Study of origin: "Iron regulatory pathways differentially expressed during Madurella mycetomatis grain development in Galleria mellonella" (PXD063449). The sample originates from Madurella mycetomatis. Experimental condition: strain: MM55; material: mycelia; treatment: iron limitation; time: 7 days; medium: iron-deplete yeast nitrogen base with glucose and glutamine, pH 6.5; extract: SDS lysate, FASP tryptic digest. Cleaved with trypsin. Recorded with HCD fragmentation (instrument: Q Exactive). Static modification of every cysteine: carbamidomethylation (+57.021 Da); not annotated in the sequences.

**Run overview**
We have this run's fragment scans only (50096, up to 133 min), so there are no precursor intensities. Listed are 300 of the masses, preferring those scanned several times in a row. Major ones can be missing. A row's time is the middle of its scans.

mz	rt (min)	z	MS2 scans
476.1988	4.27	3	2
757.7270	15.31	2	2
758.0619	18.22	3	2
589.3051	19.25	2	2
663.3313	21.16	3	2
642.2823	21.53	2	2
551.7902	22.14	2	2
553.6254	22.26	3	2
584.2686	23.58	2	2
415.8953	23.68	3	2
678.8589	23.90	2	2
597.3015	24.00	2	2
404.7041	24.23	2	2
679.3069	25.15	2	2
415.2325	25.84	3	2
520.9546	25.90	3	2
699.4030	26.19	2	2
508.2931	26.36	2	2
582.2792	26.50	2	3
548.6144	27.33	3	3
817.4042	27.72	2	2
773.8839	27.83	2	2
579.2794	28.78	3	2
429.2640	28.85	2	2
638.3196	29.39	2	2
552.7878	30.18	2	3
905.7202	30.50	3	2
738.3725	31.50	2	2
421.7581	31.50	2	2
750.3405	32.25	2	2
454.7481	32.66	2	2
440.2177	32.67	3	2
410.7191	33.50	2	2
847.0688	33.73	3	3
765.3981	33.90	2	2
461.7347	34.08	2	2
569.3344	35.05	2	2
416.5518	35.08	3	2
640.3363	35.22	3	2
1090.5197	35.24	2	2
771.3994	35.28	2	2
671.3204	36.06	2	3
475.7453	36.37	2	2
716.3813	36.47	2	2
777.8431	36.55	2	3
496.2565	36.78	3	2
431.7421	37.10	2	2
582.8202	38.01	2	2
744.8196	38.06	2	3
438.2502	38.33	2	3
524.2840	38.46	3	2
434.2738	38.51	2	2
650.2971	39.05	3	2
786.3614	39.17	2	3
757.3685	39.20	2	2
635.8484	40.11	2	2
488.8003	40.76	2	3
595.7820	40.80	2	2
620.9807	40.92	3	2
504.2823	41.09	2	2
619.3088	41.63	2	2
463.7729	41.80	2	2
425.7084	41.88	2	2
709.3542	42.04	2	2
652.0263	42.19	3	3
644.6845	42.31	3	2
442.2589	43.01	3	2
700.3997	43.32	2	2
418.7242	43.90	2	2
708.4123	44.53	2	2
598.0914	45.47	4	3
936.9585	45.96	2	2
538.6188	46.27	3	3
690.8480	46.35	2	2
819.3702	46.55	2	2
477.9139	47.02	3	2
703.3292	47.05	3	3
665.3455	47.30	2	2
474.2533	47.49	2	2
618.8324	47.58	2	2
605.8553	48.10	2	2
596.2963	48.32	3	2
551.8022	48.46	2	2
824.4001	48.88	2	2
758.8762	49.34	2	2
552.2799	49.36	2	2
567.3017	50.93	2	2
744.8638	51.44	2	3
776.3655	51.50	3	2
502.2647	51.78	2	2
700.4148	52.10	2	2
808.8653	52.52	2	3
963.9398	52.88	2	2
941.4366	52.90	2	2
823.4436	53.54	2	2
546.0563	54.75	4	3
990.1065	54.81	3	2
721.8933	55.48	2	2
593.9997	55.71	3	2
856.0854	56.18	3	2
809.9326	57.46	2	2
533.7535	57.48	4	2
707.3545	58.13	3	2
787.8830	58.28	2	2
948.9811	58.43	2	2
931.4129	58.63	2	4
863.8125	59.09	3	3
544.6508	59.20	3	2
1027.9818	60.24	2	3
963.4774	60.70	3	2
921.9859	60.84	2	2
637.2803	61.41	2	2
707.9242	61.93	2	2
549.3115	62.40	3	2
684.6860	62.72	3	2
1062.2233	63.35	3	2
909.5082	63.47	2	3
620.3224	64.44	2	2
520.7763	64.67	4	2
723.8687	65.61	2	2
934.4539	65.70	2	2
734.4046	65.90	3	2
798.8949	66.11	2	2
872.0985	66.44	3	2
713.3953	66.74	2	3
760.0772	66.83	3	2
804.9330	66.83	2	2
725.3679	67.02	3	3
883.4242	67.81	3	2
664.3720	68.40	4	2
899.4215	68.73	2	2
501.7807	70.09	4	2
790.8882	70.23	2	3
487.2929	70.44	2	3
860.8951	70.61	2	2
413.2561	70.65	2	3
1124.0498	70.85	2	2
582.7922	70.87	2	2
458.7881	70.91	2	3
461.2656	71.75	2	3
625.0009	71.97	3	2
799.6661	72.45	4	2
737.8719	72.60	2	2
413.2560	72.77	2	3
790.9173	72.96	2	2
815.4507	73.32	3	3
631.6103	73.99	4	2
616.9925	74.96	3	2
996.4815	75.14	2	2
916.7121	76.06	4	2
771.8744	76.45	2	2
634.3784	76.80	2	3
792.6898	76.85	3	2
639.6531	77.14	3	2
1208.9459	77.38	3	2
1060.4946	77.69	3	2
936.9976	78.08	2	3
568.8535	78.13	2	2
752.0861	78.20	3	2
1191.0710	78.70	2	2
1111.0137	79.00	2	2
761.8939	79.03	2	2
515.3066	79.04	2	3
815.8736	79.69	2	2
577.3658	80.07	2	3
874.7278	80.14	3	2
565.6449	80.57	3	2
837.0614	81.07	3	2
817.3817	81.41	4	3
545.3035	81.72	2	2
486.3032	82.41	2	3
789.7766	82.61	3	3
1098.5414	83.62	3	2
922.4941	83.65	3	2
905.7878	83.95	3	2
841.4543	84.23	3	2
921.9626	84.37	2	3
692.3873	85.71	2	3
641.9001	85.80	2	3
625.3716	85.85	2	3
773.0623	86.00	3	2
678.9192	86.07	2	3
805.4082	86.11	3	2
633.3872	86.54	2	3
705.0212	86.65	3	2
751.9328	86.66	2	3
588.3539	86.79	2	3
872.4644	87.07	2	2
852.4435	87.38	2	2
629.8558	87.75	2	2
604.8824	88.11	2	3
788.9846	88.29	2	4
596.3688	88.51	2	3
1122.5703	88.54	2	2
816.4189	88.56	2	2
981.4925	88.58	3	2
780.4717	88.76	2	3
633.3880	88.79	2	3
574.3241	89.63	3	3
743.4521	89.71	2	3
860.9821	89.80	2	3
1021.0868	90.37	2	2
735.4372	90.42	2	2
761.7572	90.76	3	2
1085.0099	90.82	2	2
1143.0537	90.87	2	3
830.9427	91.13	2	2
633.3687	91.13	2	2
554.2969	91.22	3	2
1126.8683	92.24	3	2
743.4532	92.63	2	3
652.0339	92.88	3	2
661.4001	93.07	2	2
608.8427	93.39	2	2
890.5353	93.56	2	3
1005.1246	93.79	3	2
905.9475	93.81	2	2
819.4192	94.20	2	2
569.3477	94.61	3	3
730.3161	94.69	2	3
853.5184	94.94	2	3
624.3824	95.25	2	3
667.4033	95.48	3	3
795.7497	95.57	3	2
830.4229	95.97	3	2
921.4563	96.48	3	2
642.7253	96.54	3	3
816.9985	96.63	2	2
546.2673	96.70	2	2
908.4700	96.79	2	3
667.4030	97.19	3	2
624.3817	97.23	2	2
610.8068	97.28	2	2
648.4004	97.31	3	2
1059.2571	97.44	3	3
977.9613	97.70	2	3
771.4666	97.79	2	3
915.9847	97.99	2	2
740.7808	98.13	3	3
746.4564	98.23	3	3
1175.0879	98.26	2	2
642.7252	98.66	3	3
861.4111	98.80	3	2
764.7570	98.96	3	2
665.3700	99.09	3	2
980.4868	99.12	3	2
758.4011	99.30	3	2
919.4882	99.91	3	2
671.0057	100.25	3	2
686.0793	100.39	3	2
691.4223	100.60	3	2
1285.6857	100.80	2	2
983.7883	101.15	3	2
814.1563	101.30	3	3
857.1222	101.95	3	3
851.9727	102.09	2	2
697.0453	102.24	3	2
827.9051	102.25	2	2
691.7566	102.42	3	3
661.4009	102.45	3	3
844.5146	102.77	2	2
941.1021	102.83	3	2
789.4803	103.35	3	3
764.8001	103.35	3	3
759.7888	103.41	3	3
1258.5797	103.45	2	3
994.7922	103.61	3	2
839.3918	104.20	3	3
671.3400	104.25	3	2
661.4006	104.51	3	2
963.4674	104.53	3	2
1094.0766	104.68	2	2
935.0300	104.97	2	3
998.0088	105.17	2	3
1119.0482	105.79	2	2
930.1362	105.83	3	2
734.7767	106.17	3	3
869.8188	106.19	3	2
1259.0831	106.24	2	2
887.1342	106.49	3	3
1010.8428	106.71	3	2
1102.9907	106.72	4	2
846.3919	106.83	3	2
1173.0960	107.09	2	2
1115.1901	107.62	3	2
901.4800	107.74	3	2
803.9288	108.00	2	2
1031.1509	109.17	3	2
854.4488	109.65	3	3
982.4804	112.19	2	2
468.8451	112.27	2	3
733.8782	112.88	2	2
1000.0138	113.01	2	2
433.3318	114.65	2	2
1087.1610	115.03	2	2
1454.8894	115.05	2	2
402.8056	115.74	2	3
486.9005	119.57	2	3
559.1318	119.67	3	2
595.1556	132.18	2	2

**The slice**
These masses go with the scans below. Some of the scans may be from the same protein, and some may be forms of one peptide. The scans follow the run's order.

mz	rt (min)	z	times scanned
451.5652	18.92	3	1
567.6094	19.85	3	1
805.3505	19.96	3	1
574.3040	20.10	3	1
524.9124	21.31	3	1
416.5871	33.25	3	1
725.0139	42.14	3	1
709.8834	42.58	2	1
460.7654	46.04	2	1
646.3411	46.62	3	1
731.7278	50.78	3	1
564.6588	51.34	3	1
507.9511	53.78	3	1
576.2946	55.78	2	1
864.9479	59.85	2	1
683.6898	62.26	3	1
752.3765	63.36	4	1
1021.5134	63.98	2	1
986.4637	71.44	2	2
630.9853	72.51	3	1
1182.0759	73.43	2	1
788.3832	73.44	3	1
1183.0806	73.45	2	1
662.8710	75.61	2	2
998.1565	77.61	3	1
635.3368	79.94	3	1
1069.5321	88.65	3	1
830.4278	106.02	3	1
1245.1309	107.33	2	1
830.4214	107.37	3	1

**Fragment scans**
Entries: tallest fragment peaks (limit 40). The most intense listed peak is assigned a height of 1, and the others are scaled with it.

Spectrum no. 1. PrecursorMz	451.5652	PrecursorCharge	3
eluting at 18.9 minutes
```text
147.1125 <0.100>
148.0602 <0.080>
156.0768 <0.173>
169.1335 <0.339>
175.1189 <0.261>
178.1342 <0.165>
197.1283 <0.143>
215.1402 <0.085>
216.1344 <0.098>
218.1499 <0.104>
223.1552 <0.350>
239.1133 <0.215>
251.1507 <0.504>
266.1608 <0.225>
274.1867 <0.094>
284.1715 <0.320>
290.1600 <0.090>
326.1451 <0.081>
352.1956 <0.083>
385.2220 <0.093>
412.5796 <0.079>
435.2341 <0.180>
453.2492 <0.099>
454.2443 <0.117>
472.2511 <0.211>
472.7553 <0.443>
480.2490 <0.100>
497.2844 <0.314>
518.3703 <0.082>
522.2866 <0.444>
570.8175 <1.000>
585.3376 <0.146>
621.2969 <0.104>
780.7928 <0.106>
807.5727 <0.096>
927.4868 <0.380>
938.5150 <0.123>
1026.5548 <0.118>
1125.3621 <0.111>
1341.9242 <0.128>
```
Interpretation: HLTTEGELSTHK
Match confidence: near certain
Source protein: Manganese-transporting ATPase 1 (MMYC01_200580, A0A175VTZ2)
Ion assignments: 147.1125: y1, 223.1552: a2, 251.1507: b2, 266.1608: y2-H2O, 284.1715: y2, 326.1451: int. STH, 352.1956: b3, 385.2220: y3, 435.2341: b4-H2O, 453.2492: b4, 454.2443: y4-H2O, 472.2511: y4, 585.3376: y5, 621.2969: b6-H2O

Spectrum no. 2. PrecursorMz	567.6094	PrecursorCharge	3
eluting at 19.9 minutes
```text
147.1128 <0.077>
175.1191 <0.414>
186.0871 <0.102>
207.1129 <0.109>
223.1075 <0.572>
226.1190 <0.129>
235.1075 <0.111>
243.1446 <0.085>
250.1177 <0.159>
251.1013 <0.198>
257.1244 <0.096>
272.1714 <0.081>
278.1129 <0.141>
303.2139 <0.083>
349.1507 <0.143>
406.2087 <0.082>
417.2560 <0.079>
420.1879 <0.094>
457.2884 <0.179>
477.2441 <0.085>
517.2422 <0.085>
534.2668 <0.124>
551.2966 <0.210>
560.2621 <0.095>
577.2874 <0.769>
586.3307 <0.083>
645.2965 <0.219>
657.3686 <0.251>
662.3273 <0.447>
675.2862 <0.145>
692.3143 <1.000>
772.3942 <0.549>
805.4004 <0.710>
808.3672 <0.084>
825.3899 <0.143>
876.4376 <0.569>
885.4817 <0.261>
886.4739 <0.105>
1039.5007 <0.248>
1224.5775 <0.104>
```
Interpretation: KNYAGQYAIDCNKR
Match confidence: near certain
Source protein: Vacuolar protease A (MMYC01_206051, A0A175VZZ4)
Ion assignments: 175.1191: y1, 186.0871: int. GQ, 207.1129: int. YA-CO, 226.1190: b2-NH3, 235.1075: int. YA, 243.1446: b2, 250.1177: int. NY-CO, 257.1244: int. AGQ, 278.1129: int. NY, 303.2139: y2, 349.1507: int. NYA, 406.2087: b3, 417.2560: y3, 420.1879: int. YAGQ, 477.2441: b4, 517.2422: b5-NH3, 534.2668: b5, 560.2621: y4-NH3, 577.2874: y4, 645.2965: b6-NH3, 662.3273: b6, 675.2862: y5-NH3, 692.3143: y5, 805.4004: y6, 808.3672: b7-NH3, 825.3899: b7, 876.4376: y7, 1039.5007: y8, 1224.5775: y10

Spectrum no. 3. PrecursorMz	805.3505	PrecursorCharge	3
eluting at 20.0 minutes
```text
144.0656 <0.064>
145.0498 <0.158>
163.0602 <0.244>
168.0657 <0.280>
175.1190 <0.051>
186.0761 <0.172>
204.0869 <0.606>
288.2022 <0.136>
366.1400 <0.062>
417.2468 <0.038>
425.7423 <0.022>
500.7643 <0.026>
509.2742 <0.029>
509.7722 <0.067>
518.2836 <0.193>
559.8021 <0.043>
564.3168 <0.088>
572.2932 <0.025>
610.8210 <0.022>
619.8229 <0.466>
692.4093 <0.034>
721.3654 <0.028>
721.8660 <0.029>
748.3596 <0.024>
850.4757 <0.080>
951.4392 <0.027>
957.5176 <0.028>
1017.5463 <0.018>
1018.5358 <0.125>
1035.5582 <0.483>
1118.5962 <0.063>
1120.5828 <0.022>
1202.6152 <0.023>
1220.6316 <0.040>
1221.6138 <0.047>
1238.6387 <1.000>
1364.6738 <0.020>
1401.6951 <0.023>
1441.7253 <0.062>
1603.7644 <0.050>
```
Interpretation: AN(+1378.48)GTKFEIR
Match confidence: very likely
Source protein: Vacuolar protease A (MMYC01_206051, A0A175VZZ4)
Ion assignments: 144.0656: ox HexNAc fragment, 168.0657: ox HexNAc-2H2O, 175.1190: y1, 186.0761: ox HexNAc-H2O, 204.0869: ox HexNAc, 288.2022: y2, 366.1400: ox HexHexNAc, 417.2468: y3, 425.7423: y7++, 518.2836: Y0++, 564.3168: y4, 619.8229: Y1++, 692.4093: y5, 721.3654: Y2++, 721.8660: Y2++ isotope, 748.3596: b7, 850.4757: y7, 1035.5582: Y0, 1238.6387: Y1, 1441.7253: Y2, 1603.7644: Y3

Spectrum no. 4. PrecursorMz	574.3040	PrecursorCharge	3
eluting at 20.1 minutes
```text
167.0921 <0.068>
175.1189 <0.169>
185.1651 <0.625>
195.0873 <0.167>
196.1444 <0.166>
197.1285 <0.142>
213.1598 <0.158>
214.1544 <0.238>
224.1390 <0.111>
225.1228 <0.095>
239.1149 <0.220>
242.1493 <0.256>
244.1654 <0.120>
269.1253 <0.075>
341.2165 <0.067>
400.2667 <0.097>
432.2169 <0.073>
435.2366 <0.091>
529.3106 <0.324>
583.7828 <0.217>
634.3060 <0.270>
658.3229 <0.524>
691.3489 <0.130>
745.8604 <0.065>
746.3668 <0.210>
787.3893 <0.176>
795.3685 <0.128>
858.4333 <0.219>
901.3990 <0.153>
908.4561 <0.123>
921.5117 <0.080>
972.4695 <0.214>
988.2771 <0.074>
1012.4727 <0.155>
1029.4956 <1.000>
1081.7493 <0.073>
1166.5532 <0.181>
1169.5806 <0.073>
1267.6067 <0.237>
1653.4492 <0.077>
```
Interpretation: VLQITHGNAEEERPK
Match confidence: near certain
Source protein: Manganese-transporting ATPase 1 (MMYC01_200580, A0A175VTZ2)
Ion assignments: 167.0921: int. HG-CO, 185.1651: a2, 195.0873: int. HG, 213.1598: b2, 214.1544: int. LQ-CO, 239.1149: int. TH, 242.1493: int. LQ, 244.1654: y2, 341.2165: b3, 400.2667: y3, 529.3106: y4, 583.7828: y10++, 634.3060: y11++, 746.3668: y13-NH3++, 787.3893: y6, 858.4333: y7, 972.4695: y8, 1012.4727: y9-NH3, 1029.4956: y9, 1166.5532: y10, 1267.6067: y11

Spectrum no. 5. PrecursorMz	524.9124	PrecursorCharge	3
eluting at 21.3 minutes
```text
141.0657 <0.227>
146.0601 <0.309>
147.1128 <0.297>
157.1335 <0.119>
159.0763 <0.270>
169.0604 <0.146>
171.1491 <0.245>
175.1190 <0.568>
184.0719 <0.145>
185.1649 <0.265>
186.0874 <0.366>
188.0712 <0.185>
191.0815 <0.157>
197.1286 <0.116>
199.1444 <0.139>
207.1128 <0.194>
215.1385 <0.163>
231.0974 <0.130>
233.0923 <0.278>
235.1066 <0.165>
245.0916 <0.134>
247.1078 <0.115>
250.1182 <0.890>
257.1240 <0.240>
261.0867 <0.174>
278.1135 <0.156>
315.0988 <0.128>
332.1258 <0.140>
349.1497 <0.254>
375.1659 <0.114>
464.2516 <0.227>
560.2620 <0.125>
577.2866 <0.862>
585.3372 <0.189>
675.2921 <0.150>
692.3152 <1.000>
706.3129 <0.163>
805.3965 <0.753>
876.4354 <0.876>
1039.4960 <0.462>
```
Relative to scan 2, this peptide measures about 128.09 Da lighter. The peaks in common include that scan's y1, y4, y5, y6, y7 and y8. Moved by the same mass: that scan's b3 to 278.1135 (b2 here), b4 to 349.1497 (b3 here).
Interpretation: NYAGQYAIDCNKR
Match confidence: near certain
Source protein: Vacuolar protease A (MMYC01_206051, A0A175VZZ4)
Ion assignments: 175.1190: y1, 186.0874: int. GQ, 207.1128: int. YA-CO, 235.1066: int. YA, 250.1182: a2, 257.1240: int. AGQ, 261.0867: b2-NH3, 278.1135: b2, 332.1258: b3-NH3, 349.1497: b3, 560.2620: y4-NH3, 577.2866: y4, 675.2921: y5-NH3, 692.3152: y5, 805.3965: y6, 876.4354: y7, 1039.4960: y8

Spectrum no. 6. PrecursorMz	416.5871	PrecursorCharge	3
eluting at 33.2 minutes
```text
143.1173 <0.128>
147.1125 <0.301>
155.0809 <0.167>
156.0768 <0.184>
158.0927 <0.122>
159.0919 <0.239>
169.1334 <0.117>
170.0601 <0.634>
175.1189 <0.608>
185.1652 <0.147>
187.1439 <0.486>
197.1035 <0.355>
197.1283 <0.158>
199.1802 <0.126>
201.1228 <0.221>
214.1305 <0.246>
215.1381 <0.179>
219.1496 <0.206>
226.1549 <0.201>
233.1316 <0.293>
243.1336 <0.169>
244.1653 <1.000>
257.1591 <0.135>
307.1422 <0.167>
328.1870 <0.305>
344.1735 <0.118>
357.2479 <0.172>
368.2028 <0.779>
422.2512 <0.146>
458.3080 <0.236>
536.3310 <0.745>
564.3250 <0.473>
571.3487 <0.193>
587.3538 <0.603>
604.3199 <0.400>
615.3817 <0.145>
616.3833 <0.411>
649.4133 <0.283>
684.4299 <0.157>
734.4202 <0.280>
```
Interpretation: TIRSLKAYAPK
Match confidence: toss-up
Source protein: Protein STB5 (MMYC01_204796, A0A175W2K7), if the peptide is right
Ion assignments: 147.1125: y1, 187.1439: a2, 197.1283: b2-H2O, 215.1381: b2, 226.1549: y2-H2O, 244.1653: y2, 571.3487: b5

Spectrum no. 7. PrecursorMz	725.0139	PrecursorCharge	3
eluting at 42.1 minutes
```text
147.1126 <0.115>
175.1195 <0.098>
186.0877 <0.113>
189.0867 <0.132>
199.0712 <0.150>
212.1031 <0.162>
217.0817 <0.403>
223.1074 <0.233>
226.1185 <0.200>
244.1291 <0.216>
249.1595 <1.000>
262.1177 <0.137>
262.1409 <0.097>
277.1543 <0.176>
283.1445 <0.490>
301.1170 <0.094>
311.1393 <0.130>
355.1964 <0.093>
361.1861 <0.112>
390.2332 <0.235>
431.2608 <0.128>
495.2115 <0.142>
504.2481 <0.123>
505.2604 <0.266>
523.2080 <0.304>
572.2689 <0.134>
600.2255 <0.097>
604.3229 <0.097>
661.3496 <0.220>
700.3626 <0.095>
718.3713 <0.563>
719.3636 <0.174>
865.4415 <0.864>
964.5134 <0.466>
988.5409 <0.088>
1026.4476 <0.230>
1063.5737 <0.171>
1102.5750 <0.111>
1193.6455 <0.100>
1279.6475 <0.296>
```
Interpretation: YLTDTDGQSEVVFGGVDKDK
Match confidence: near certain
Source protein: Vacuolar protease A (MMYC01_206051, A0A175VZZ4)
Ion assignments: 147.1126: y1, 186.0877: int. GQ, 189.0867: int. TD-CO, 199.0712: int. TD-H2O, 217.0817: int. TD, 244.1291: y2-H2O, 249.1595: a2, 262.1177: int. FGG, 262.1409: y2, 277.1543: b2, 361.1861: int. VFGG, 390.2332: y3, 505.2604: y4, 604.3229: y5, 661.3496: y6, 700.3626: y7-H2O, 718.3713: y7, 865.4415: y8, 964.5134: y9, 1063.5737: y10, 1279.6475: y12

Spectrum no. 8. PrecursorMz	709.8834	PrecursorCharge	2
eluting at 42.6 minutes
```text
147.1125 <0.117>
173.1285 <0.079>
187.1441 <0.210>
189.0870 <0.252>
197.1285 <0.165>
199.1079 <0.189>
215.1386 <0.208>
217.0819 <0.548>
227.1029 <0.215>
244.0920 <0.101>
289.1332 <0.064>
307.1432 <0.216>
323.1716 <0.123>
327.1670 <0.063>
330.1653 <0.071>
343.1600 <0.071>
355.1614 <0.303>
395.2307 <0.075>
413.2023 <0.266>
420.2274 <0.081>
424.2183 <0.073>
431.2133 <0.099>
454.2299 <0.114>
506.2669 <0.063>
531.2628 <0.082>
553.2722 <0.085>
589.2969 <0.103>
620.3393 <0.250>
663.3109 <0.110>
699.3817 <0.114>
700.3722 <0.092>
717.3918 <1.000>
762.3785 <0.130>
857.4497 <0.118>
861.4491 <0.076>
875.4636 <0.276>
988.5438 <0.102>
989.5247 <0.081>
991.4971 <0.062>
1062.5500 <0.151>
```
Interpretation: SEITIGTPPQTFK
Match confidence: very likely
Source protein: Vacuolar protease A (MMYC01_206051, A0A175VZZ4)
Ion assignments: 147.1125: y1, 187.1441: int. IT-CO, 189.0870: a2, 197.1285: int. IT-H2O, 199.1079: int. TP, 215.1386: int. IT, 217.0819: b2, 323.1716: int. PPQ, 327.1670: int. PQT, 330.1653: b3, 395.2307: y3, 413.2023: b4-H2O, 424.2183: int. TPPQ, 431.2133: b4, 620.3393: y5, 699.3817: y6-H2O, 700.3722: y6-NH3, 717.3918: y6, 857.4497: y8-H2O, 875.4636: y8, 988.5438: y9

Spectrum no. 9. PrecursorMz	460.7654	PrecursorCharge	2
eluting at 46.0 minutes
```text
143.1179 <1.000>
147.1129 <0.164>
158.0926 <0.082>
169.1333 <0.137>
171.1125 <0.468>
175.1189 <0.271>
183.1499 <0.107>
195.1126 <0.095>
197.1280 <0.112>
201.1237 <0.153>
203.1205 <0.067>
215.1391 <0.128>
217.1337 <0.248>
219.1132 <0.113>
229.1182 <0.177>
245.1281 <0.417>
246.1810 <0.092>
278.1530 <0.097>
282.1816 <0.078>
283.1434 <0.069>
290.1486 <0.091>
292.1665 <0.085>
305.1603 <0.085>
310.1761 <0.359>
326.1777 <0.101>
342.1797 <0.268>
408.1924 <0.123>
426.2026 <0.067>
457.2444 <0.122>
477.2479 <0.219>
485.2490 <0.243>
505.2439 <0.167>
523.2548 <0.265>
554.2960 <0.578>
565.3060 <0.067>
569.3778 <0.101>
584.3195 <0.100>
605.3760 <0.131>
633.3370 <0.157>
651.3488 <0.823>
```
Interpretation: GIVPPFYK
Match confidence: near certain
Source protein: Vacuolar protease A (MMYC01_206051, A0A175VZZ4)
Ion assignments: 143.1179: a2, 147.1129: y1, 169.1333: int. VP-CO, 171.1125: b2, 195.1126: int. PP, 197.1280: int. VP, 217.1337: int. PF-CO, 245.1281: int. PF, 292.1665: y2-H2O, 310.1761: y2, 326.1777: y5++, 342.1797: int. PPF, 408.1924: int. PFY, 457.2444: y3, 505.2439: int. PPFY, 554.2960: y4, 651.3488: y5

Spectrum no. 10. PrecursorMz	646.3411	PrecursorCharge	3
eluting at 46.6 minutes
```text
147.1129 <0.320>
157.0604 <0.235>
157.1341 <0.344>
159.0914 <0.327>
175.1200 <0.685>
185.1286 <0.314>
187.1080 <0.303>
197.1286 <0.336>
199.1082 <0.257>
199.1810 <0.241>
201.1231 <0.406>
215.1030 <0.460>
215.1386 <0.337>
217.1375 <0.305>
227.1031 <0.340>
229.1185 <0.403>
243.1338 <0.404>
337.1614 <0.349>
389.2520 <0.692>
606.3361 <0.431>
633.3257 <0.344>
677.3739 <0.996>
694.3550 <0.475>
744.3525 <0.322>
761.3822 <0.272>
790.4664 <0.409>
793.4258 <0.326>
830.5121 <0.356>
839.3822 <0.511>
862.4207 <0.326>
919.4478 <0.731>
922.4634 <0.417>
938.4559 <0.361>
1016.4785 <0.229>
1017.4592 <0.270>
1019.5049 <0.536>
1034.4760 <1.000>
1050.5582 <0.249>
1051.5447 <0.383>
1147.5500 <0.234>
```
Interpretation: QAHIGVALLN(+0.98)GTQEDLTR
Match confidence: very likely
Source protein: Manganese-transporting ATPase 1 (MMYC01_200580, A0A175VTZ2)
Ion assignments: 157.1341: int. AL-CO, 175.1200: y1, 185.1286: int. AL, 197.1286: int. LT-H2O, 201.1231: int. LN(+0.98)-CO, 215.1386: int. LT, 229.1185: int. LN(+0.98), 337.1614: b3, 389.2520: y3, 606.3361: b6, 633.3257: y5, 677.3739: b7, 744.3525: y6-NH3, 761.3822: y6, 790.4664: b8, 862.4207: y7, 919.4478: y8, 1016.4785: y9-H2O, 1017.4592: y9-NH3, 1034.4760: y9, 1147.5500: y10

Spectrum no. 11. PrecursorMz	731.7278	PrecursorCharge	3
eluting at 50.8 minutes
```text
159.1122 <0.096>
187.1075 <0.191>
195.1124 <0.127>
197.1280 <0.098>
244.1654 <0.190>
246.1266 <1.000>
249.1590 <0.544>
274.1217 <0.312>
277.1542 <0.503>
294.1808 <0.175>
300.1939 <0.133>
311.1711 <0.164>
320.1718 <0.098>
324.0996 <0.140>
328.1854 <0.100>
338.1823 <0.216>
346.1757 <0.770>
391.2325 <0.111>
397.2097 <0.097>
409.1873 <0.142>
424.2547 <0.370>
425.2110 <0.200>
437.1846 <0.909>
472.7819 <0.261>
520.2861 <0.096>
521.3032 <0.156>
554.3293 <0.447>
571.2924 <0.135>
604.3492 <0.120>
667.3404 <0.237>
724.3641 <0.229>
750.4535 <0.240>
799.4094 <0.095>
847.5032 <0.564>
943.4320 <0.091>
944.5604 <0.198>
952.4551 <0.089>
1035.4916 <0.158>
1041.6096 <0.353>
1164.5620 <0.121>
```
Interpretation: SLHSLEGPMTVPPPPVPVNPK
Match confidence: near certain
Source protein: Translocation protein sec72 (MMYC01_201764, A0A175WEX1)
Ion assignments: 244.1654: y2, 294.1808: int. VPP, 311.1711: int. PVN, 320.1718: b3-H2O, 338.1823: b3, 391.2325: int. VPPP, 397.2097: int. LEGP, 424.2547: y8++, 425.2110: b4, 472.7819: y9++, 520.2861: b5-H2O, 521.3032: y10++, 554.3293: y5, 604.3492: int. PPVPVN, 667.3404: b6, 724.3641: b7, 750.4535: y7, 847.5032: y8, 944.5604: y9, 952.4551: b9, 1035.4916: b10-H2O, 1041.6096: y10

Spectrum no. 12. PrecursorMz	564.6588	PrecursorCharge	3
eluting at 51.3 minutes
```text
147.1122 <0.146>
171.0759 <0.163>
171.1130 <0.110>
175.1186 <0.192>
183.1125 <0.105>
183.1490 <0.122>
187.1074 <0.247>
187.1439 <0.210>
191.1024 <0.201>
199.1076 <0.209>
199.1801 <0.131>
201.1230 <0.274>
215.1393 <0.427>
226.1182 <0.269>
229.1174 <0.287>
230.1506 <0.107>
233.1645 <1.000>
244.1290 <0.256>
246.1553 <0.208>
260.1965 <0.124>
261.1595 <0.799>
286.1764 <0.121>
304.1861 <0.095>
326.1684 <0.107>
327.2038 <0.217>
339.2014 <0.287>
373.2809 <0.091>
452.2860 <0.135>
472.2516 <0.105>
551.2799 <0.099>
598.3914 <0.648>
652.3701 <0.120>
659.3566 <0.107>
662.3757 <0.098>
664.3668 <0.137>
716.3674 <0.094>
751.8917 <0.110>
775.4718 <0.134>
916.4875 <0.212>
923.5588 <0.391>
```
Interpretation: IDVDPTKPIDPQILK
Match confidence: very likely
Source protein: Manganese-transporting ATPase 1 (MMYC01_200580, A0A175VTZ2)
Ion assignments: 147.1122: y1, 187.1439: y3++, 201.1230: a2, 229.1174: b2, 260.1965: y2, 326.1684: int. PID, 327.2038: int. PTK, 339.2014: int. PQI, 373.2809: y3, 452.2860: int. PQIL, 551.2799: int. PIDPQ, 598.3914: y5, 652.3701: int. PTKPID, 664.3668: int. PIDPQI, 923.5588: y8

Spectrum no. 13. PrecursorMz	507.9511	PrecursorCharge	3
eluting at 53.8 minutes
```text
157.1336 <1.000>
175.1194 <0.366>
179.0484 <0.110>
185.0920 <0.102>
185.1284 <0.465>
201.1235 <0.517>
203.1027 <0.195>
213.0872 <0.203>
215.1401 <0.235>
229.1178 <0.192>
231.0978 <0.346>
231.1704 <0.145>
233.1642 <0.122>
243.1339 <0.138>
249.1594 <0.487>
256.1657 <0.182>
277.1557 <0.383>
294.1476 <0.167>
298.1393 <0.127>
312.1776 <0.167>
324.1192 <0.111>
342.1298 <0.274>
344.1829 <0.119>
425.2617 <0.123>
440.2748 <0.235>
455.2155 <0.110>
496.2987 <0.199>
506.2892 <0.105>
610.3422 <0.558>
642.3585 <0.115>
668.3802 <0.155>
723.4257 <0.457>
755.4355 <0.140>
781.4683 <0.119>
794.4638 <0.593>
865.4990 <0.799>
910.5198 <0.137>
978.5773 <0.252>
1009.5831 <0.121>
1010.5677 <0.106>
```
Interpretation: ALETELAALNALHR
Match confidence: near certain
Source protein: Translocation protein sec72 (MMYC01_201764, A0A175WEX1)
Ion assignments: 157.1336: a2, 175.1194: y1, 185.1284: b2, 203.1027: int. ET-CO, 213.0872: int. ET-H2O, 215.1401: int. LE-CO, 231.0978: int. ET, 243.1339: int. LE, 256.1657: int. LAA, 312.1776: y2, 344.1829: int. LET, 425.2617: y3, 496.2987: y4, 610.3422: y5, 723.4257: y6, 794.4638: y7, 865.4990: y8, 978.5773: y9

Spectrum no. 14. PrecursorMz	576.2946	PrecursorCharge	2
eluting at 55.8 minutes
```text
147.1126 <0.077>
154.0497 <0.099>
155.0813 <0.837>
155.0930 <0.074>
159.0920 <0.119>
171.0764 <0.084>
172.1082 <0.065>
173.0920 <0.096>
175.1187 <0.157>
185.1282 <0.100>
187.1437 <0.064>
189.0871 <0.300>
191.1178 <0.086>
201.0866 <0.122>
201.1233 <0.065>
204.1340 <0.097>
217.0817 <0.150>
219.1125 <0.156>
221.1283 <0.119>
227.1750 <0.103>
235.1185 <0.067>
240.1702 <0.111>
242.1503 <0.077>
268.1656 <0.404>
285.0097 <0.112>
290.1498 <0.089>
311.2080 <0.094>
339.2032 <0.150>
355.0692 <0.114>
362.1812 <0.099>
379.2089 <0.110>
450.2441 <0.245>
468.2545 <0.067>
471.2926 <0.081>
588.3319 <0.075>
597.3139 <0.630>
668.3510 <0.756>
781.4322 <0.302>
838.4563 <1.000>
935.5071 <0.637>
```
Interpretation: SEPGLAFAFGR
Match confidence: near certain
Source protein: Vacuolar protease A (MMYC01_206051, A0A175VZZ4)
Ion assignments: 155.0813: int. PG, 175.1187: y1, 185.1282: int. LA, 189.0871: a2, 191.1178: int. AF-CO, 217.0817: b2, 219.1125: int. AF, 242.1503: int. GLA, 268.1656: int. PGL, 290.1498: int. AFA, 339.2032: int. PGLA, 362.1812: y3-NH3, 379.2089: y3, 450.2441: y4, 468.2545: y9++, 597.3139: y5, 668.3510: y6, 781.4322: y7, 838.4563: y8, 935.5071: y9

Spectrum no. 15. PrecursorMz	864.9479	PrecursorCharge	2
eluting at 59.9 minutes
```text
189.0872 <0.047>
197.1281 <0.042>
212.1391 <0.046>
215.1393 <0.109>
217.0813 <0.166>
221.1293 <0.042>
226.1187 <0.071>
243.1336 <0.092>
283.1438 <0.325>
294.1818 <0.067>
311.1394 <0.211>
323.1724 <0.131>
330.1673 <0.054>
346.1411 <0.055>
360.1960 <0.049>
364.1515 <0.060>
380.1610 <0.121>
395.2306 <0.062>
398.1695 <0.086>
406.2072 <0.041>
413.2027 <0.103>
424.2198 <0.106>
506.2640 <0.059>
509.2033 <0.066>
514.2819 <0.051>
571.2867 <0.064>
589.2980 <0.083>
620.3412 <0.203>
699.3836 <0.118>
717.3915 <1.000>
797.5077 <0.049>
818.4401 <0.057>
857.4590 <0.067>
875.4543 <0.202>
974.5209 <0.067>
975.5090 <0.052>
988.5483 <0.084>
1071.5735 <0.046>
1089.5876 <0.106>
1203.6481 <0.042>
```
Relative to scan 8, this peptide measures about 310.13 Da heavier. The peaks in common include that scan's y3, y5, y6, y8 and y9.
Interpretation: YFSEITIGTPPQTFK
Match confidence: near certain
Source protein: Vacuolar protease A (MMYC01_206051, A0A175VZZ4)
Ion assignments: 189.0872: int. SE-CO, 197.1281: int. IT-H2O, 215.1393: int. IT, 217.0813: int. SE, 226.1187: int. PQ, 243.1336: int. EI, 283.1438: a2, 294.1818: y2, 311.1394: b2, 323.1724: int. PPQ, 330.1673: int. SEI, 346.1411: int. FSE-H2O, 364.1515: int. FSE, 380.1610: b3-H2O, 395.2306: y3, 398.1695: b3, 424.2198: int. TPPQ, 506.2640: y4-NH3, 509.2033: b4-H2O, 571.2867: int. PPQTF, 620.3412: y5, 699.3836: y6-H2O, 717.3915: y6, 818.4401: y7, 857.4590: y8-H2O, 875.4543: y8, 988.5483: y9, 1071.5735: y10-H2O, 1089.5876: y10

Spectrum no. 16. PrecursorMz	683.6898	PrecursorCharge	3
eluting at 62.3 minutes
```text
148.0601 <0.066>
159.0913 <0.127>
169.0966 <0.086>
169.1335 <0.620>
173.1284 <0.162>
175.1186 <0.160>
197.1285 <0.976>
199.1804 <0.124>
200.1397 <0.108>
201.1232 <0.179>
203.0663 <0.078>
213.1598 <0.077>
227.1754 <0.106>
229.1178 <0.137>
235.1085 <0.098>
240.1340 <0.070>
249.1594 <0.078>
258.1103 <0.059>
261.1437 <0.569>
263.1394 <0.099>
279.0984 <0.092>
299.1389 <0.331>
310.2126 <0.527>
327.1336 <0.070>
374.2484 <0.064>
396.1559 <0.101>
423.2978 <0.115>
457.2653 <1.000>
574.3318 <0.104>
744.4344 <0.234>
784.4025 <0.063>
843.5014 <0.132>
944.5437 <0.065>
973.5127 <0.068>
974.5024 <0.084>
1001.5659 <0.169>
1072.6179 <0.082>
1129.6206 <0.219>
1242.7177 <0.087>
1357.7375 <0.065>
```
Interpretation: YYSIYDLGAGTVGLAEAKR picked at isotope +2
Match confidence: near certain
Source protein: Vacuolar protease A (MMYC01_206051, A0A175VZZ4)
Ion assignments: 175.1186: y1, 299.1389: a2, 327.1336: b2, 374.2484: y3, 396.1559: b3-H2O, 574.3318: y5, 744.4344: y7, 843.5014: y8, 944.5437: y9, 1001.5659: y10, 1072.6179: y11, 1129.6206: y12, 1242.7177: y13, 1357.7375: y14

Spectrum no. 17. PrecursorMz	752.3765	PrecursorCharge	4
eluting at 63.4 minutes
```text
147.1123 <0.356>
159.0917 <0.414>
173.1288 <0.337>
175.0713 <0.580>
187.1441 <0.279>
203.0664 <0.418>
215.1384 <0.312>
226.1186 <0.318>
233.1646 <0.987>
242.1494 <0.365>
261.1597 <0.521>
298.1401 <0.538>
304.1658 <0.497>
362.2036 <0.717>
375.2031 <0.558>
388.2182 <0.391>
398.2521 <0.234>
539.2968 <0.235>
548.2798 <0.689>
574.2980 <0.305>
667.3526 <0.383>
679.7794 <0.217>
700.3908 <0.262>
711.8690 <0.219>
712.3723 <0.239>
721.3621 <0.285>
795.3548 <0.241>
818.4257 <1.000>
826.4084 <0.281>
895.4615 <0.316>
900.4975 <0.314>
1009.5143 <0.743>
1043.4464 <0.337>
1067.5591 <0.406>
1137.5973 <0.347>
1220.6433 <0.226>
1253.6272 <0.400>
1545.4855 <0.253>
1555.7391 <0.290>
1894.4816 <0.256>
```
Interpretation: DSIQLRPGDATIDSDGLDKNSFLWGGTK
Match confidence: very likely
Source protein: Manganese-transporting ATPase 1 (MMYC01_200580, A0A175VTZ2)
Ion assignments: 147.1123: y1, 159.0917: immonium W, 175.0713: a2, 203.0664: b2, 298.1401: b3-H2O, 362.2036: y4, 398.2521: int. QLR, 548.2798: y5, 711.8690: y13++, 712.3723: y13++ isotope, 895.4615: y8, 1009.5143: y9, 1137.5973: y10

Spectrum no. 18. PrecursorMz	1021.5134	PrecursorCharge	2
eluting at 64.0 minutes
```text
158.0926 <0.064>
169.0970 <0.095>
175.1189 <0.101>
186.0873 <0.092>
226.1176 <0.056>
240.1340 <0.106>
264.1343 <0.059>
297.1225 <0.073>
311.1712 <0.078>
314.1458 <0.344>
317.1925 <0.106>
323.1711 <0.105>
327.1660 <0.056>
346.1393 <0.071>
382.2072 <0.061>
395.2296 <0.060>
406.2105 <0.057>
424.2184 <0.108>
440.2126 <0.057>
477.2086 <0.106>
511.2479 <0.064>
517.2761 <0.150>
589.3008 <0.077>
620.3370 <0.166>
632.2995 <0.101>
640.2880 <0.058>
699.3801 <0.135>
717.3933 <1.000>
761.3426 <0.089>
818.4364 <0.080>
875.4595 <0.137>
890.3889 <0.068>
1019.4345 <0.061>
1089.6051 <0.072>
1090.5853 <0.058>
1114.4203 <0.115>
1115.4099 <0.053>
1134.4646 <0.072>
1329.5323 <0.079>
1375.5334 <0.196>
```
Compared with scan 15, this peptide measures about 313.13 Da heavier. The peaks in common include that scan's y3, y5, y6, y7, y8 and y10.
Interpretation: NAQYFSEITIGTPPQTFK
Match confidence: near certain
Source protein: Vacuolar protease A (MMYC01_206051, A0A175VZZ4)
Ion assignments: 158.0926: a2, 186.0873: b2, 226.1176: int. PQ, 297.1225: b3-NH3, 314.1458: b3, 323.1711: int. PPQ, 327.1660: int. PQT, 395.2296: y3, 424.2184: int. TPPQ, 477.2086: b4, 620.3370: y5, 699.3801: y6-H2O, 717.3933: y6, 818.4364: y7, 875.4595: y8, 1089.6051: y10

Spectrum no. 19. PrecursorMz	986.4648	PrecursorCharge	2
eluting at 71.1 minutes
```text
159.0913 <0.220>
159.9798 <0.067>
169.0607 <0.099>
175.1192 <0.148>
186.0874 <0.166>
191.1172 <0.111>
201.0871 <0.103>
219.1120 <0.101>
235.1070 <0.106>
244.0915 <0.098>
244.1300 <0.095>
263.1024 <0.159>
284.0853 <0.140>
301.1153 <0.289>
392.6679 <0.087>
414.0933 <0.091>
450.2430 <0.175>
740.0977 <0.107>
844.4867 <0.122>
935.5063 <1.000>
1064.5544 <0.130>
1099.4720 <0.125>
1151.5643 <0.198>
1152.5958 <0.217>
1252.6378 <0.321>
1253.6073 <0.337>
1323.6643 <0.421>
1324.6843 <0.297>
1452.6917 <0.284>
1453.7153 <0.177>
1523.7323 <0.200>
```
Interpretation: GQDFAEATSEPGLAFAFGR picked at isotope +1
Match confidence: near certain
Source protein: Vacuolar protease A (MMYC01_206051, A0A175VZZ4)
Ion assignments: 169.0607: b2-NH3, 175.1192: y1, 186.0874: b2, 191.1172: int. FA-CO, 201.0871: int. AE, 219.1120: int. FA, 235.1070: int. DF-CO, 244.0915: int. QD, 263.1024: int. DF, 284.0853: b3-NH3, 301.1153: b3, 450.2430: y4, 935.5063: y9, 1064.5544: y10, 1151.5643: y11, 1252.6378: y12, 1323.6643: y13, 1452.6917: y14, 1523.7323: y15

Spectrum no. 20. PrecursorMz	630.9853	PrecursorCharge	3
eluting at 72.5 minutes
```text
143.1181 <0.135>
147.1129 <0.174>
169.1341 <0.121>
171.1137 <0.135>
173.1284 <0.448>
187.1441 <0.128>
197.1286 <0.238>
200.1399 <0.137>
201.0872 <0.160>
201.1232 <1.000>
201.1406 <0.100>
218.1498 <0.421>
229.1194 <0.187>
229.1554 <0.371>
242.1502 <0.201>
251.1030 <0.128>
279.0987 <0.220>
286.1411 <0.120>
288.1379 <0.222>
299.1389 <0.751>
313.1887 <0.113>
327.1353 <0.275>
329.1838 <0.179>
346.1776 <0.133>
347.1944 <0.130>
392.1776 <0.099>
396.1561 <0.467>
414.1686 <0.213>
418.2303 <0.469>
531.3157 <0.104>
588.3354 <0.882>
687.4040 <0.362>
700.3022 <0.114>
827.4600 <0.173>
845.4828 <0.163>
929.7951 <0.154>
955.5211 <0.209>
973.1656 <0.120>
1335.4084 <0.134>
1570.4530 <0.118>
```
Interpretation: YYSIYDLGAGTVGLAEAK
Match confidence: near certain
Source protein: Vacuolar protease A (MMYC01_206051, A0A175VZZ4)
Ion assignments: 143.1181: int. LG-CO, 147.1129: y1, 171.1137: int. LG, 200.1399: y2-H2O, 201.0872: int. AE, 201.1232: y2-NH3, 218.1498: y2, 229.1194: int. DL, 242.1502: int. LGA, 251.1030: int. YS, 279.0987: int. YD, 286.1411: int. DLG, 299.1389: a2, 327.1353: b2, 329.1838: y3-H2O, 347.1944: y3, 396.1561: b3-H2O, 414.1686: b3, 418.2303: y4, 531.3157: y5, 588.3354: y6, 687.4040: y7, 827.4600: y9-H2O, 845.4828: y9, 955.5211: y11-H2O

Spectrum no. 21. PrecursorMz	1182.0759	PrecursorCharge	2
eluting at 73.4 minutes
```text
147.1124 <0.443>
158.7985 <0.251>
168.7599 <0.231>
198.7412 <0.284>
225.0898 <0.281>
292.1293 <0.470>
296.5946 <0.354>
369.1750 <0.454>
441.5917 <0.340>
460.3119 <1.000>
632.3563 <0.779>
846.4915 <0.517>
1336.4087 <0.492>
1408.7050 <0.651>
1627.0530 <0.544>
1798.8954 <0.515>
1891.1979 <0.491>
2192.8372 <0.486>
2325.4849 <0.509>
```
Interpretation: YGSGSLSGFVSQDTMTIGDITVK
Match confidence: very likely
Source protein: Vacuolar protease A (MMYC01_206051, A0A175VZZ4)
Ion assignments: 147.1124: y1, 292.1293: int. SGF, 460.3119: y4, 632.3563: y6, 846.4915: y8, 1408.7050: y13, 1798.8954: y17

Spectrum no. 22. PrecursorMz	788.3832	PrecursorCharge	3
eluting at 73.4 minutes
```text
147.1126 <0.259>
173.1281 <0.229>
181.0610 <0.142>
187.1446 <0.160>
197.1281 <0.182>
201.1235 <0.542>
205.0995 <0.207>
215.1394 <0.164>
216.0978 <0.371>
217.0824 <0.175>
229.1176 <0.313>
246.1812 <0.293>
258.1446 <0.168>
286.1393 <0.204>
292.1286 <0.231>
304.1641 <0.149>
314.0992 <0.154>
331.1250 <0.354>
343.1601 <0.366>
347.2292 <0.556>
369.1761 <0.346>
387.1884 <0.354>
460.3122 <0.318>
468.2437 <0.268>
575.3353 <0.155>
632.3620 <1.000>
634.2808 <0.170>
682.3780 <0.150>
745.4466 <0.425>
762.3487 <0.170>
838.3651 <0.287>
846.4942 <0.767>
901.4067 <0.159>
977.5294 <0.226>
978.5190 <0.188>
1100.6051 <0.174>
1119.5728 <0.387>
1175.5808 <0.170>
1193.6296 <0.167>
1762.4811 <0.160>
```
Same neutral mass as scan 21, in a different charge state and at about the same time. Shared peaks include scan 21's y1, y4, y6 and y8.
Interpretation: YGSGSLSGFVSQDTMTIGDITVK
Match confidence: very likely
Source protein: Vacuolar protease A (MMYC01_206051, A0A175VZZ4)
Ion assignments: 147.1126: y1, 173.1281: int. SL-CO, 187.1446: int. TI-CO, 197.1281: int. TI-H2O, 201.1235: int. SL, 205.0995: int. GF, 215.1394: int. TI, 216.0978: int. SQ, 217.0824: int. DT, 229.1176: int. DI, 246.1812: y2, 258.1446: int. GSL, 286.1393: int. IGD, 292.1286: int. SGF, 304.1641: int. GFV, 331.1250: int. SQD, 347.2292: y3, 387.1884: int. TIGD, 460.3122: y4, 575.3353: y5, 632.3620: y6, 634.2808: b7-H2O, 745.4466: y7, 838.3651: b9-H2O, 846.4942: y8, 977.5294: y9

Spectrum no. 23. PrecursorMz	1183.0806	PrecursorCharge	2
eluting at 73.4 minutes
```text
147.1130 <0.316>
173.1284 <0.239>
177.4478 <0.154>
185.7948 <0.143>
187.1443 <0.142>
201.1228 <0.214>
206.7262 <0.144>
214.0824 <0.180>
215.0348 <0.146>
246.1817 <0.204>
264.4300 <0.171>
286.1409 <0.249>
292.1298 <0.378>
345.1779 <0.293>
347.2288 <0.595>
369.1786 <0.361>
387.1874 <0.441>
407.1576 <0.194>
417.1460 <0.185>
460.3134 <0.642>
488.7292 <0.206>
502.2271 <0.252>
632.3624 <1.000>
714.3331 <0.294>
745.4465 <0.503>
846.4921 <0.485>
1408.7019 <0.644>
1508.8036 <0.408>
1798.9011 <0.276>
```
Interpretation: YGSGSLSGFVSQDTMTIGDITVK picked at isotope +2
Match confidence: very likely
Source protein: Vacuolar protease A (MMYC01_206051, A0A175VZZ4)
Ion assignments: 147.1130: y1, 173.1284: int. SL-CO, 201.1228: int. SL, 246.1817: y2, 286.1409: int. IGD, 292.1298: int. SGF, 345.1779: int. SGSL, 347.2288: y3, 387.1874: int. TIGD, 460.3134: y4, 632.3624: y6, 745.4465: y7, 846.4921: y8, 1408.7019: y13, 1798.9011: y17

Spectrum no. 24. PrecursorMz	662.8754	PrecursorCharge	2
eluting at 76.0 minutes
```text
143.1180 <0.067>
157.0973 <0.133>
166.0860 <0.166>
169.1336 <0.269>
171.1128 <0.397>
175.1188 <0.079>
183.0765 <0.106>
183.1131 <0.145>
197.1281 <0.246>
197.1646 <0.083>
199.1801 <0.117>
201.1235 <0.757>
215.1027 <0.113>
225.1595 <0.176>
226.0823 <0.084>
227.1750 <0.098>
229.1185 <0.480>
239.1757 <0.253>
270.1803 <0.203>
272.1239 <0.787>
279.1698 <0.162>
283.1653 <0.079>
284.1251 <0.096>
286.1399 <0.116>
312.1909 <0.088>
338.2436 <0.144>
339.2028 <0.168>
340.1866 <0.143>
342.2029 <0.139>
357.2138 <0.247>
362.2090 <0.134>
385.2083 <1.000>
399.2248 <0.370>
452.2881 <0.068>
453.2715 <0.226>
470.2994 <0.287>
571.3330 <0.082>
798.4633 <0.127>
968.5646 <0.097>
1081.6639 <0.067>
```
Interpretation: no reliable match

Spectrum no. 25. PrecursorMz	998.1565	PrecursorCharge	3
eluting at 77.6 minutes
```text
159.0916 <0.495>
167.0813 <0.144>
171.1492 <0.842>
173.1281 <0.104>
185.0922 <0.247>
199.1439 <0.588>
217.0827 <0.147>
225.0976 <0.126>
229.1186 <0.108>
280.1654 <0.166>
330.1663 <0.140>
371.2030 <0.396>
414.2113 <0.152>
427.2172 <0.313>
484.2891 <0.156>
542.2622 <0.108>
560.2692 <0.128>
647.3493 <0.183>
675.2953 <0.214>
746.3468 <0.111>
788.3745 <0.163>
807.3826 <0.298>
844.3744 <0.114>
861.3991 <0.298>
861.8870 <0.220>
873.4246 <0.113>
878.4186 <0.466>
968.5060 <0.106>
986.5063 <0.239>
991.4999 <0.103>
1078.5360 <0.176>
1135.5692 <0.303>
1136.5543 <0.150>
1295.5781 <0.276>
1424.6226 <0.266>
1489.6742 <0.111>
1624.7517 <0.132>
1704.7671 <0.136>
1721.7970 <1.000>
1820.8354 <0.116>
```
Interpretation: VVLDTGSSNLWVPSIECGSIACYLHSK
Match confidence: near certain
Source protein: Vacuolar protease A (MMYC01_206051, A0A175VZZ4)
Ion assignments: 159.0916: immonium W, 167.0813: int. PS-H2O, 171.1492: a2, 185.0922: int. PS, 199.1439: b2, 217.0827: int. DT, 225.0976: int. HS, 229.1186: int. LD, 330.1663: int. LDT, 371.2030: y3, 414.2113: int. NLW, 427.2172: int. PSIE, 484.2891: y4, 647.3493: y5, 807.3826: y6, 861.3991: y15++, 873.4246: b9, 878.4186: y7, 968.5060: b10-H2O, 986.5063: b10, 991.4999: y8, 1078.5360: y9, 1135.5692: y10, 1295.5781: y11, 1424.6226: y12, 1624.7517: y14, 1704.7671: y15-NH3, 1721.7970: y15, 1820.8354: y16

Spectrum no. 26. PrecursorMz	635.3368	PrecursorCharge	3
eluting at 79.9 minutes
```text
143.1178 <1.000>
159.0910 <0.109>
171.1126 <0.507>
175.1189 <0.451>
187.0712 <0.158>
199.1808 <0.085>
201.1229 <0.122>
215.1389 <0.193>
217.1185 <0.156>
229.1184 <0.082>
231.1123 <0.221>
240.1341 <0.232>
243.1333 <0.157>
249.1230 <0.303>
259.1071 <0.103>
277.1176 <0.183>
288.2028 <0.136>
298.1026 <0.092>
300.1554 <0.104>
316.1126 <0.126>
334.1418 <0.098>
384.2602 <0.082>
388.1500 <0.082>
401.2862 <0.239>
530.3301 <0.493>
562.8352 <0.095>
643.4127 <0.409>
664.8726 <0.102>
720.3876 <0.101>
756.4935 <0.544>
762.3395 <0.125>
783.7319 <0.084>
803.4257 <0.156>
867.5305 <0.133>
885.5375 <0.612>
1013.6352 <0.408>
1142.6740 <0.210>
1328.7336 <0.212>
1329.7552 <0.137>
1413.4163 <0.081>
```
Interpretation: GLEFEGEEKELIELLR
Match confidence: near certain
Source protein: Translocation protein sec72 (MMYC01_201764, A0A175WEX1)
Ion assignments: 143.1178: a2, 171.1126: b2, 175.1189: y1, 187.0712: int. EG, 215.1389: int. LE-CO, 243.1333: int. LE, 249.1230: int. EF-CO, 259.1071: int. EF-H2O, 277.1176: int. EF, 288.2028: y2, 298.1026: int. EGE-H2O, 300.1554: b3, 316.1126: int. EGE, 334.1418: int. FEG, 384.2602: y3-NH3, 401.2862: y3, 530.3301: y4, 562.8352: y9-H2O++, 643.4127: y5, 664.8726: y11++, 720.3876: y12-H2O++, 756.4935: y6, 867.5305: y7-H2O, 885.5375: y7, 1013.6352: y8, 1142.6740: y9, 1328.7336: y11

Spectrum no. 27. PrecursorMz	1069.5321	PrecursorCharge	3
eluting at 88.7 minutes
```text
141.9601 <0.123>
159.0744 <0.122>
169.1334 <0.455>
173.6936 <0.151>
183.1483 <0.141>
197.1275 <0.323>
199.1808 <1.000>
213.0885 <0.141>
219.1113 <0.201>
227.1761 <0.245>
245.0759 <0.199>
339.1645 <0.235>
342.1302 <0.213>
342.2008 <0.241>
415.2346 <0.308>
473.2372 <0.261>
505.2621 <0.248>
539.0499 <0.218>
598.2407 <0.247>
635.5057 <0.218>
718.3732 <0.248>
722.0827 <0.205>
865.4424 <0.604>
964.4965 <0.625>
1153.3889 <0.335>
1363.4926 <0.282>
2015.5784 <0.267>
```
Interpretation: LIDEPVFAFYLTDTDGQSEVVFGGVDKDK picked at isotope +2
Match confidence: toss-up
Source protein: Vacuolar protease A (MMYC01_206051, A0A175VZZ4), if the peptide is right
Ion assignments: 169.1334: int. PV-CO, 197.1275: int. PV, 199.1808: a2, 219.1113: int. FA, 227.1761: b2, 245.0759: int. DE, 342.1302: int. DEP, 342.2008: b3, 415.2346: int. PVFA, 473.2372: int. EPVF, 505.2621: y4, 718.3732: y7, 865.4424: y8

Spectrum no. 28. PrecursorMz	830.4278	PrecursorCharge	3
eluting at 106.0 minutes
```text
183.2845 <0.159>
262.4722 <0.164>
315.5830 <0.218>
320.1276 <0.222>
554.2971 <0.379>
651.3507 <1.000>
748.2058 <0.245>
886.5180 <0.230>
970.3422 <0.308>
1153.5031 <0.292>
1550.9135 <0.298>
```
Interpretation: FDGIMGLGFDTISVNGIVPPFYK picked at isotope +2
Match confidence: toss-up
Source protein: Vacuolar protease A (MMYC01_206051, A0A175VZZ4), if the peptide is right
Ion assignments: 320.1276: b3, 554.2971: y4, 651.3507: y5

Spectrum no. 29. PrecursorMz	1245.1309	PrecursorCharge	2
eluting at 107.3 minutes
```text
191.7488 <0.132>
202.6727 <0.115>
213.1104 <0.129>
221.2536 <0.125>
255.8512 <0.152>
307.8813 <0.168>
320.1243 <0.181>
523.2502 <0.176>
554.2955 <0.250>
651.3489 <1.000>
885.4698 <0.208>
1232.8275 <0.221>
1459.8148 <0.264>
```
Interpretation: FDGIMGLGFDTISVN(+0.98)GIVPPFYK picked at isotope +1
Match confidence: toss-up
Source protein: Vacuolar protease A (MMYC01_206051, A0A175VZZ4), if the peptide is right
Ion assignments: 320.1243: b3, 554.2955: y4, 651.3489: y5

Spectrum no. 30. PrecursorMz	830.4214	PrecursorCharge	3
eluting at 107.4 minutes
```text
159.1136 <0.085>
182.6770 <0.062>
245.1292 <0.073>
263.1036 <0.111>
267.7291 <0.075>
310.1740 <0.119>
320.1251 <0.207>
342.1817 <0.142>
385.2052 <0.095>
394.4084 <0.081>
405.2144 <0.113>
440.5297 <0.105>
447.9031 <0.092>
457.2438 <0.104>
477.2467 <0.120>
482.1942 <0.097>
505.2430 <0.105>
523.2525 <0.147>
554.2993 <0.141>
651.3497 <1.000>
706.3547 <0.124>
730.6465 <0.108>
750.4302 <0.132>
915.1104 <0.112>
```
Interpretation: FDGIMGLGFDTISVN(+0.98)GIVPPFYK picked at isotope +1
Match confidence: very likely
Source protein: Vacuolar protease A (MMYC01_206051, A0A175VZZ4)
Ion assignments: 245.1292: int. PF, 263.1036: b2, 310.1740: y2, 320.1251: b3, 342.1817: int. PPF, 457.2438: y3, 505.2430: int. PPFY, 554.2993: y4, 651.3497: y5, 750.4302: y6

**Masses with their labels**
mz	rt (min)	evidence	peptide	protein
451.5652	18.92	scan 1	HLTTEGELSTHK	Manganese-transporting ATPase 1 (A0A175VTZ2)
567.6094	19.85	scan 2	KNYAGQYAIDCNKR	Vacuolar protease A (A0A175VZZ4)
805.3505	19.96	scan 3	AN(+1378.48)GTKFEIR	Vacuolar protease A (A0A175VZZ4)
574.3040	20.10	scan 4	VLQITHGNAEEERPK	Manganese-transporting ATPase 1 (A0A175VTZ2)
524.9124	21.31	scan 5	NYAGQYAIDCNKR	Vacuolar protease A (A0A175VZZ4)
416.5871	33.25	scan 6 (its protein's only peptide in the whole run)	TIRSLKAYAPK (uncertain)	Protein STB5 (A0A175W2K7), if the peptide is right (rests on one peptide)
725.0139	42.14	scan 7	YLTDTDGQSEVVFGGVDKDK	Vacuolar protease A (A0A175VZZ4)
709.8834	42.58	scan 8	SEITIGTPPQTFK	Vacuolar protease A (A0A175VZZ4)
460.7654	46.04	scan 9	GIVPPFYK	Vacuolar protease A (A0A175VZZ4)
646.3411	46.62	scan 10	QAHIGVALLN(+0.98)GTQEDLTR	Manganese-transporting ATPase 1 (A0A175VTZ2)
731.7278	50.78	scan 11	SLHSLEGPMTVPPPPVPVNPK	Translocation protein sec72 (A0A175WEX1)
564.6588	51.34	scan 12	IDVDPTKPIDPQILK	Manganese-transporting ATPase 1 (A0A175VTZ2)
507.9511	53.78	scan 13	ALETELAALNALHR	Translocation protein sec72 (A0A175WEX1)
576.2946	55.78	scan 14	SEPGLAFAFGR	Vacuolar protease A (A0A175VZZ4)
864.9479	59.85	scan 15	YFSEITIGTPPQTFK	Vacuolar protease A (A0A175VZZ4)
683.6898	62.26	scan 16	YYSIYDLGAGTVGLAEAKR picked at isotope +2	Vacuolar protease A (A0A175VZZ4)
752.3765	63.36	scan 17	DSIQLRPGDATIDSDGLDKNSFLWGGTK	Manganese-transporting ATPase 1 (A0A175VTZ2)
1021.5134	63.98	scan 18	NAQYFSEITIGTPPQTFK	Vacuolar protease A (A0A175VZZ4)
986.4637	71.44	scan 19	GQDFAEATSEPGLAFAFGR picked at isotope +1	Vacuolar protease A (A0A175VZZ4)
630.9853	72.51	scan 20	YYSIYDLGAGTVGLAEAK	Vacuolar protease A (A0A175VZZ4)
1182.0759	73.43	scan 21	YGSGSLSGFVSQDTMTIGDITVK	Vacuolar protease A (A0A175VZZ4)
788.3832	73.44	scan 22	YGSGSLSGFVSQDTMTIGDITVK	Vacuolar protease A (A0A175VZZ4)
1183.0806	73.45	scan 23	YGSGSLSGFVSQDTMTIGDITVK picked at isotope +2	Vacuolar protease A (A0A175VZZ4)
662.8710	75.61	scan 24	unknown	-
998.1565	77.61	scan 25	VVLDTGSSNLWVPSIECGSIACYLHSK	Vacuolar protease A (A0A175VZZ4)
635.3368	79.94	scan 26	GLEFEGEEKELIELLR	Translocation protein sec72 (A0A175WEX1)
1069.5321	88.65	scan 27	LIDEPVFAFYLTDTDGQSEVVFGGVDKDK picked at isotope +2 (uncertain)	Vacuolar protease A (A0A175VZZ4), if the peptide is right
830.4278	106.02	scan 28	FDGIMGLGFDTISVNGIVPPFYK picked at isotope +2 (uncertain)	Vacuolar protease A (A0A175VZZ4), if the peptide is right
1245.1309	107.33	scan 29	FDGIMGLGFDTISVN(+0.98)GIVPPFYK picked at isotope +1 (uncertain)	Vacuolar protease A (A0A175VZZ4), if the peptide is right
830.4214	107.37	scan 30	FDGIMGLGFDTISVN(+0.98)GIVPPFYK picked at isotope +1	Vacuolar protease A (A0A175VZZ4)

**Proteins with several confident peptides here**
- Scans 1, 4, 10, 12 and 17: 5 peptides of Manganese-transporting ATPase 1 (MMYC01_200580, A0A175VTZ2). These scans cover residues 319-361, 679-690, 785-799 and 866-883 of its 1319 residues.
- Scans 2, 3, 5, 7, 8, 9, 14, 15, 16, 18, 19, 20, 21, 22, 23, 25 and 30: 15 peptides of Vacuolar protease A (MMYC01_206051, A0A175VZZ4). These scans cover residues 83-127, 138-211, 226-245, 309-322 and 379-397 of its 397 residues. Scans 27, 28 and 29 may belong here too.
- Scans 11, 13 and 26: 3 peptides of Translocation protein sec72 (MMYC01_201764, A0A175WEX1). These scans cover residues 30-64 and 177-192 of its 207 residues.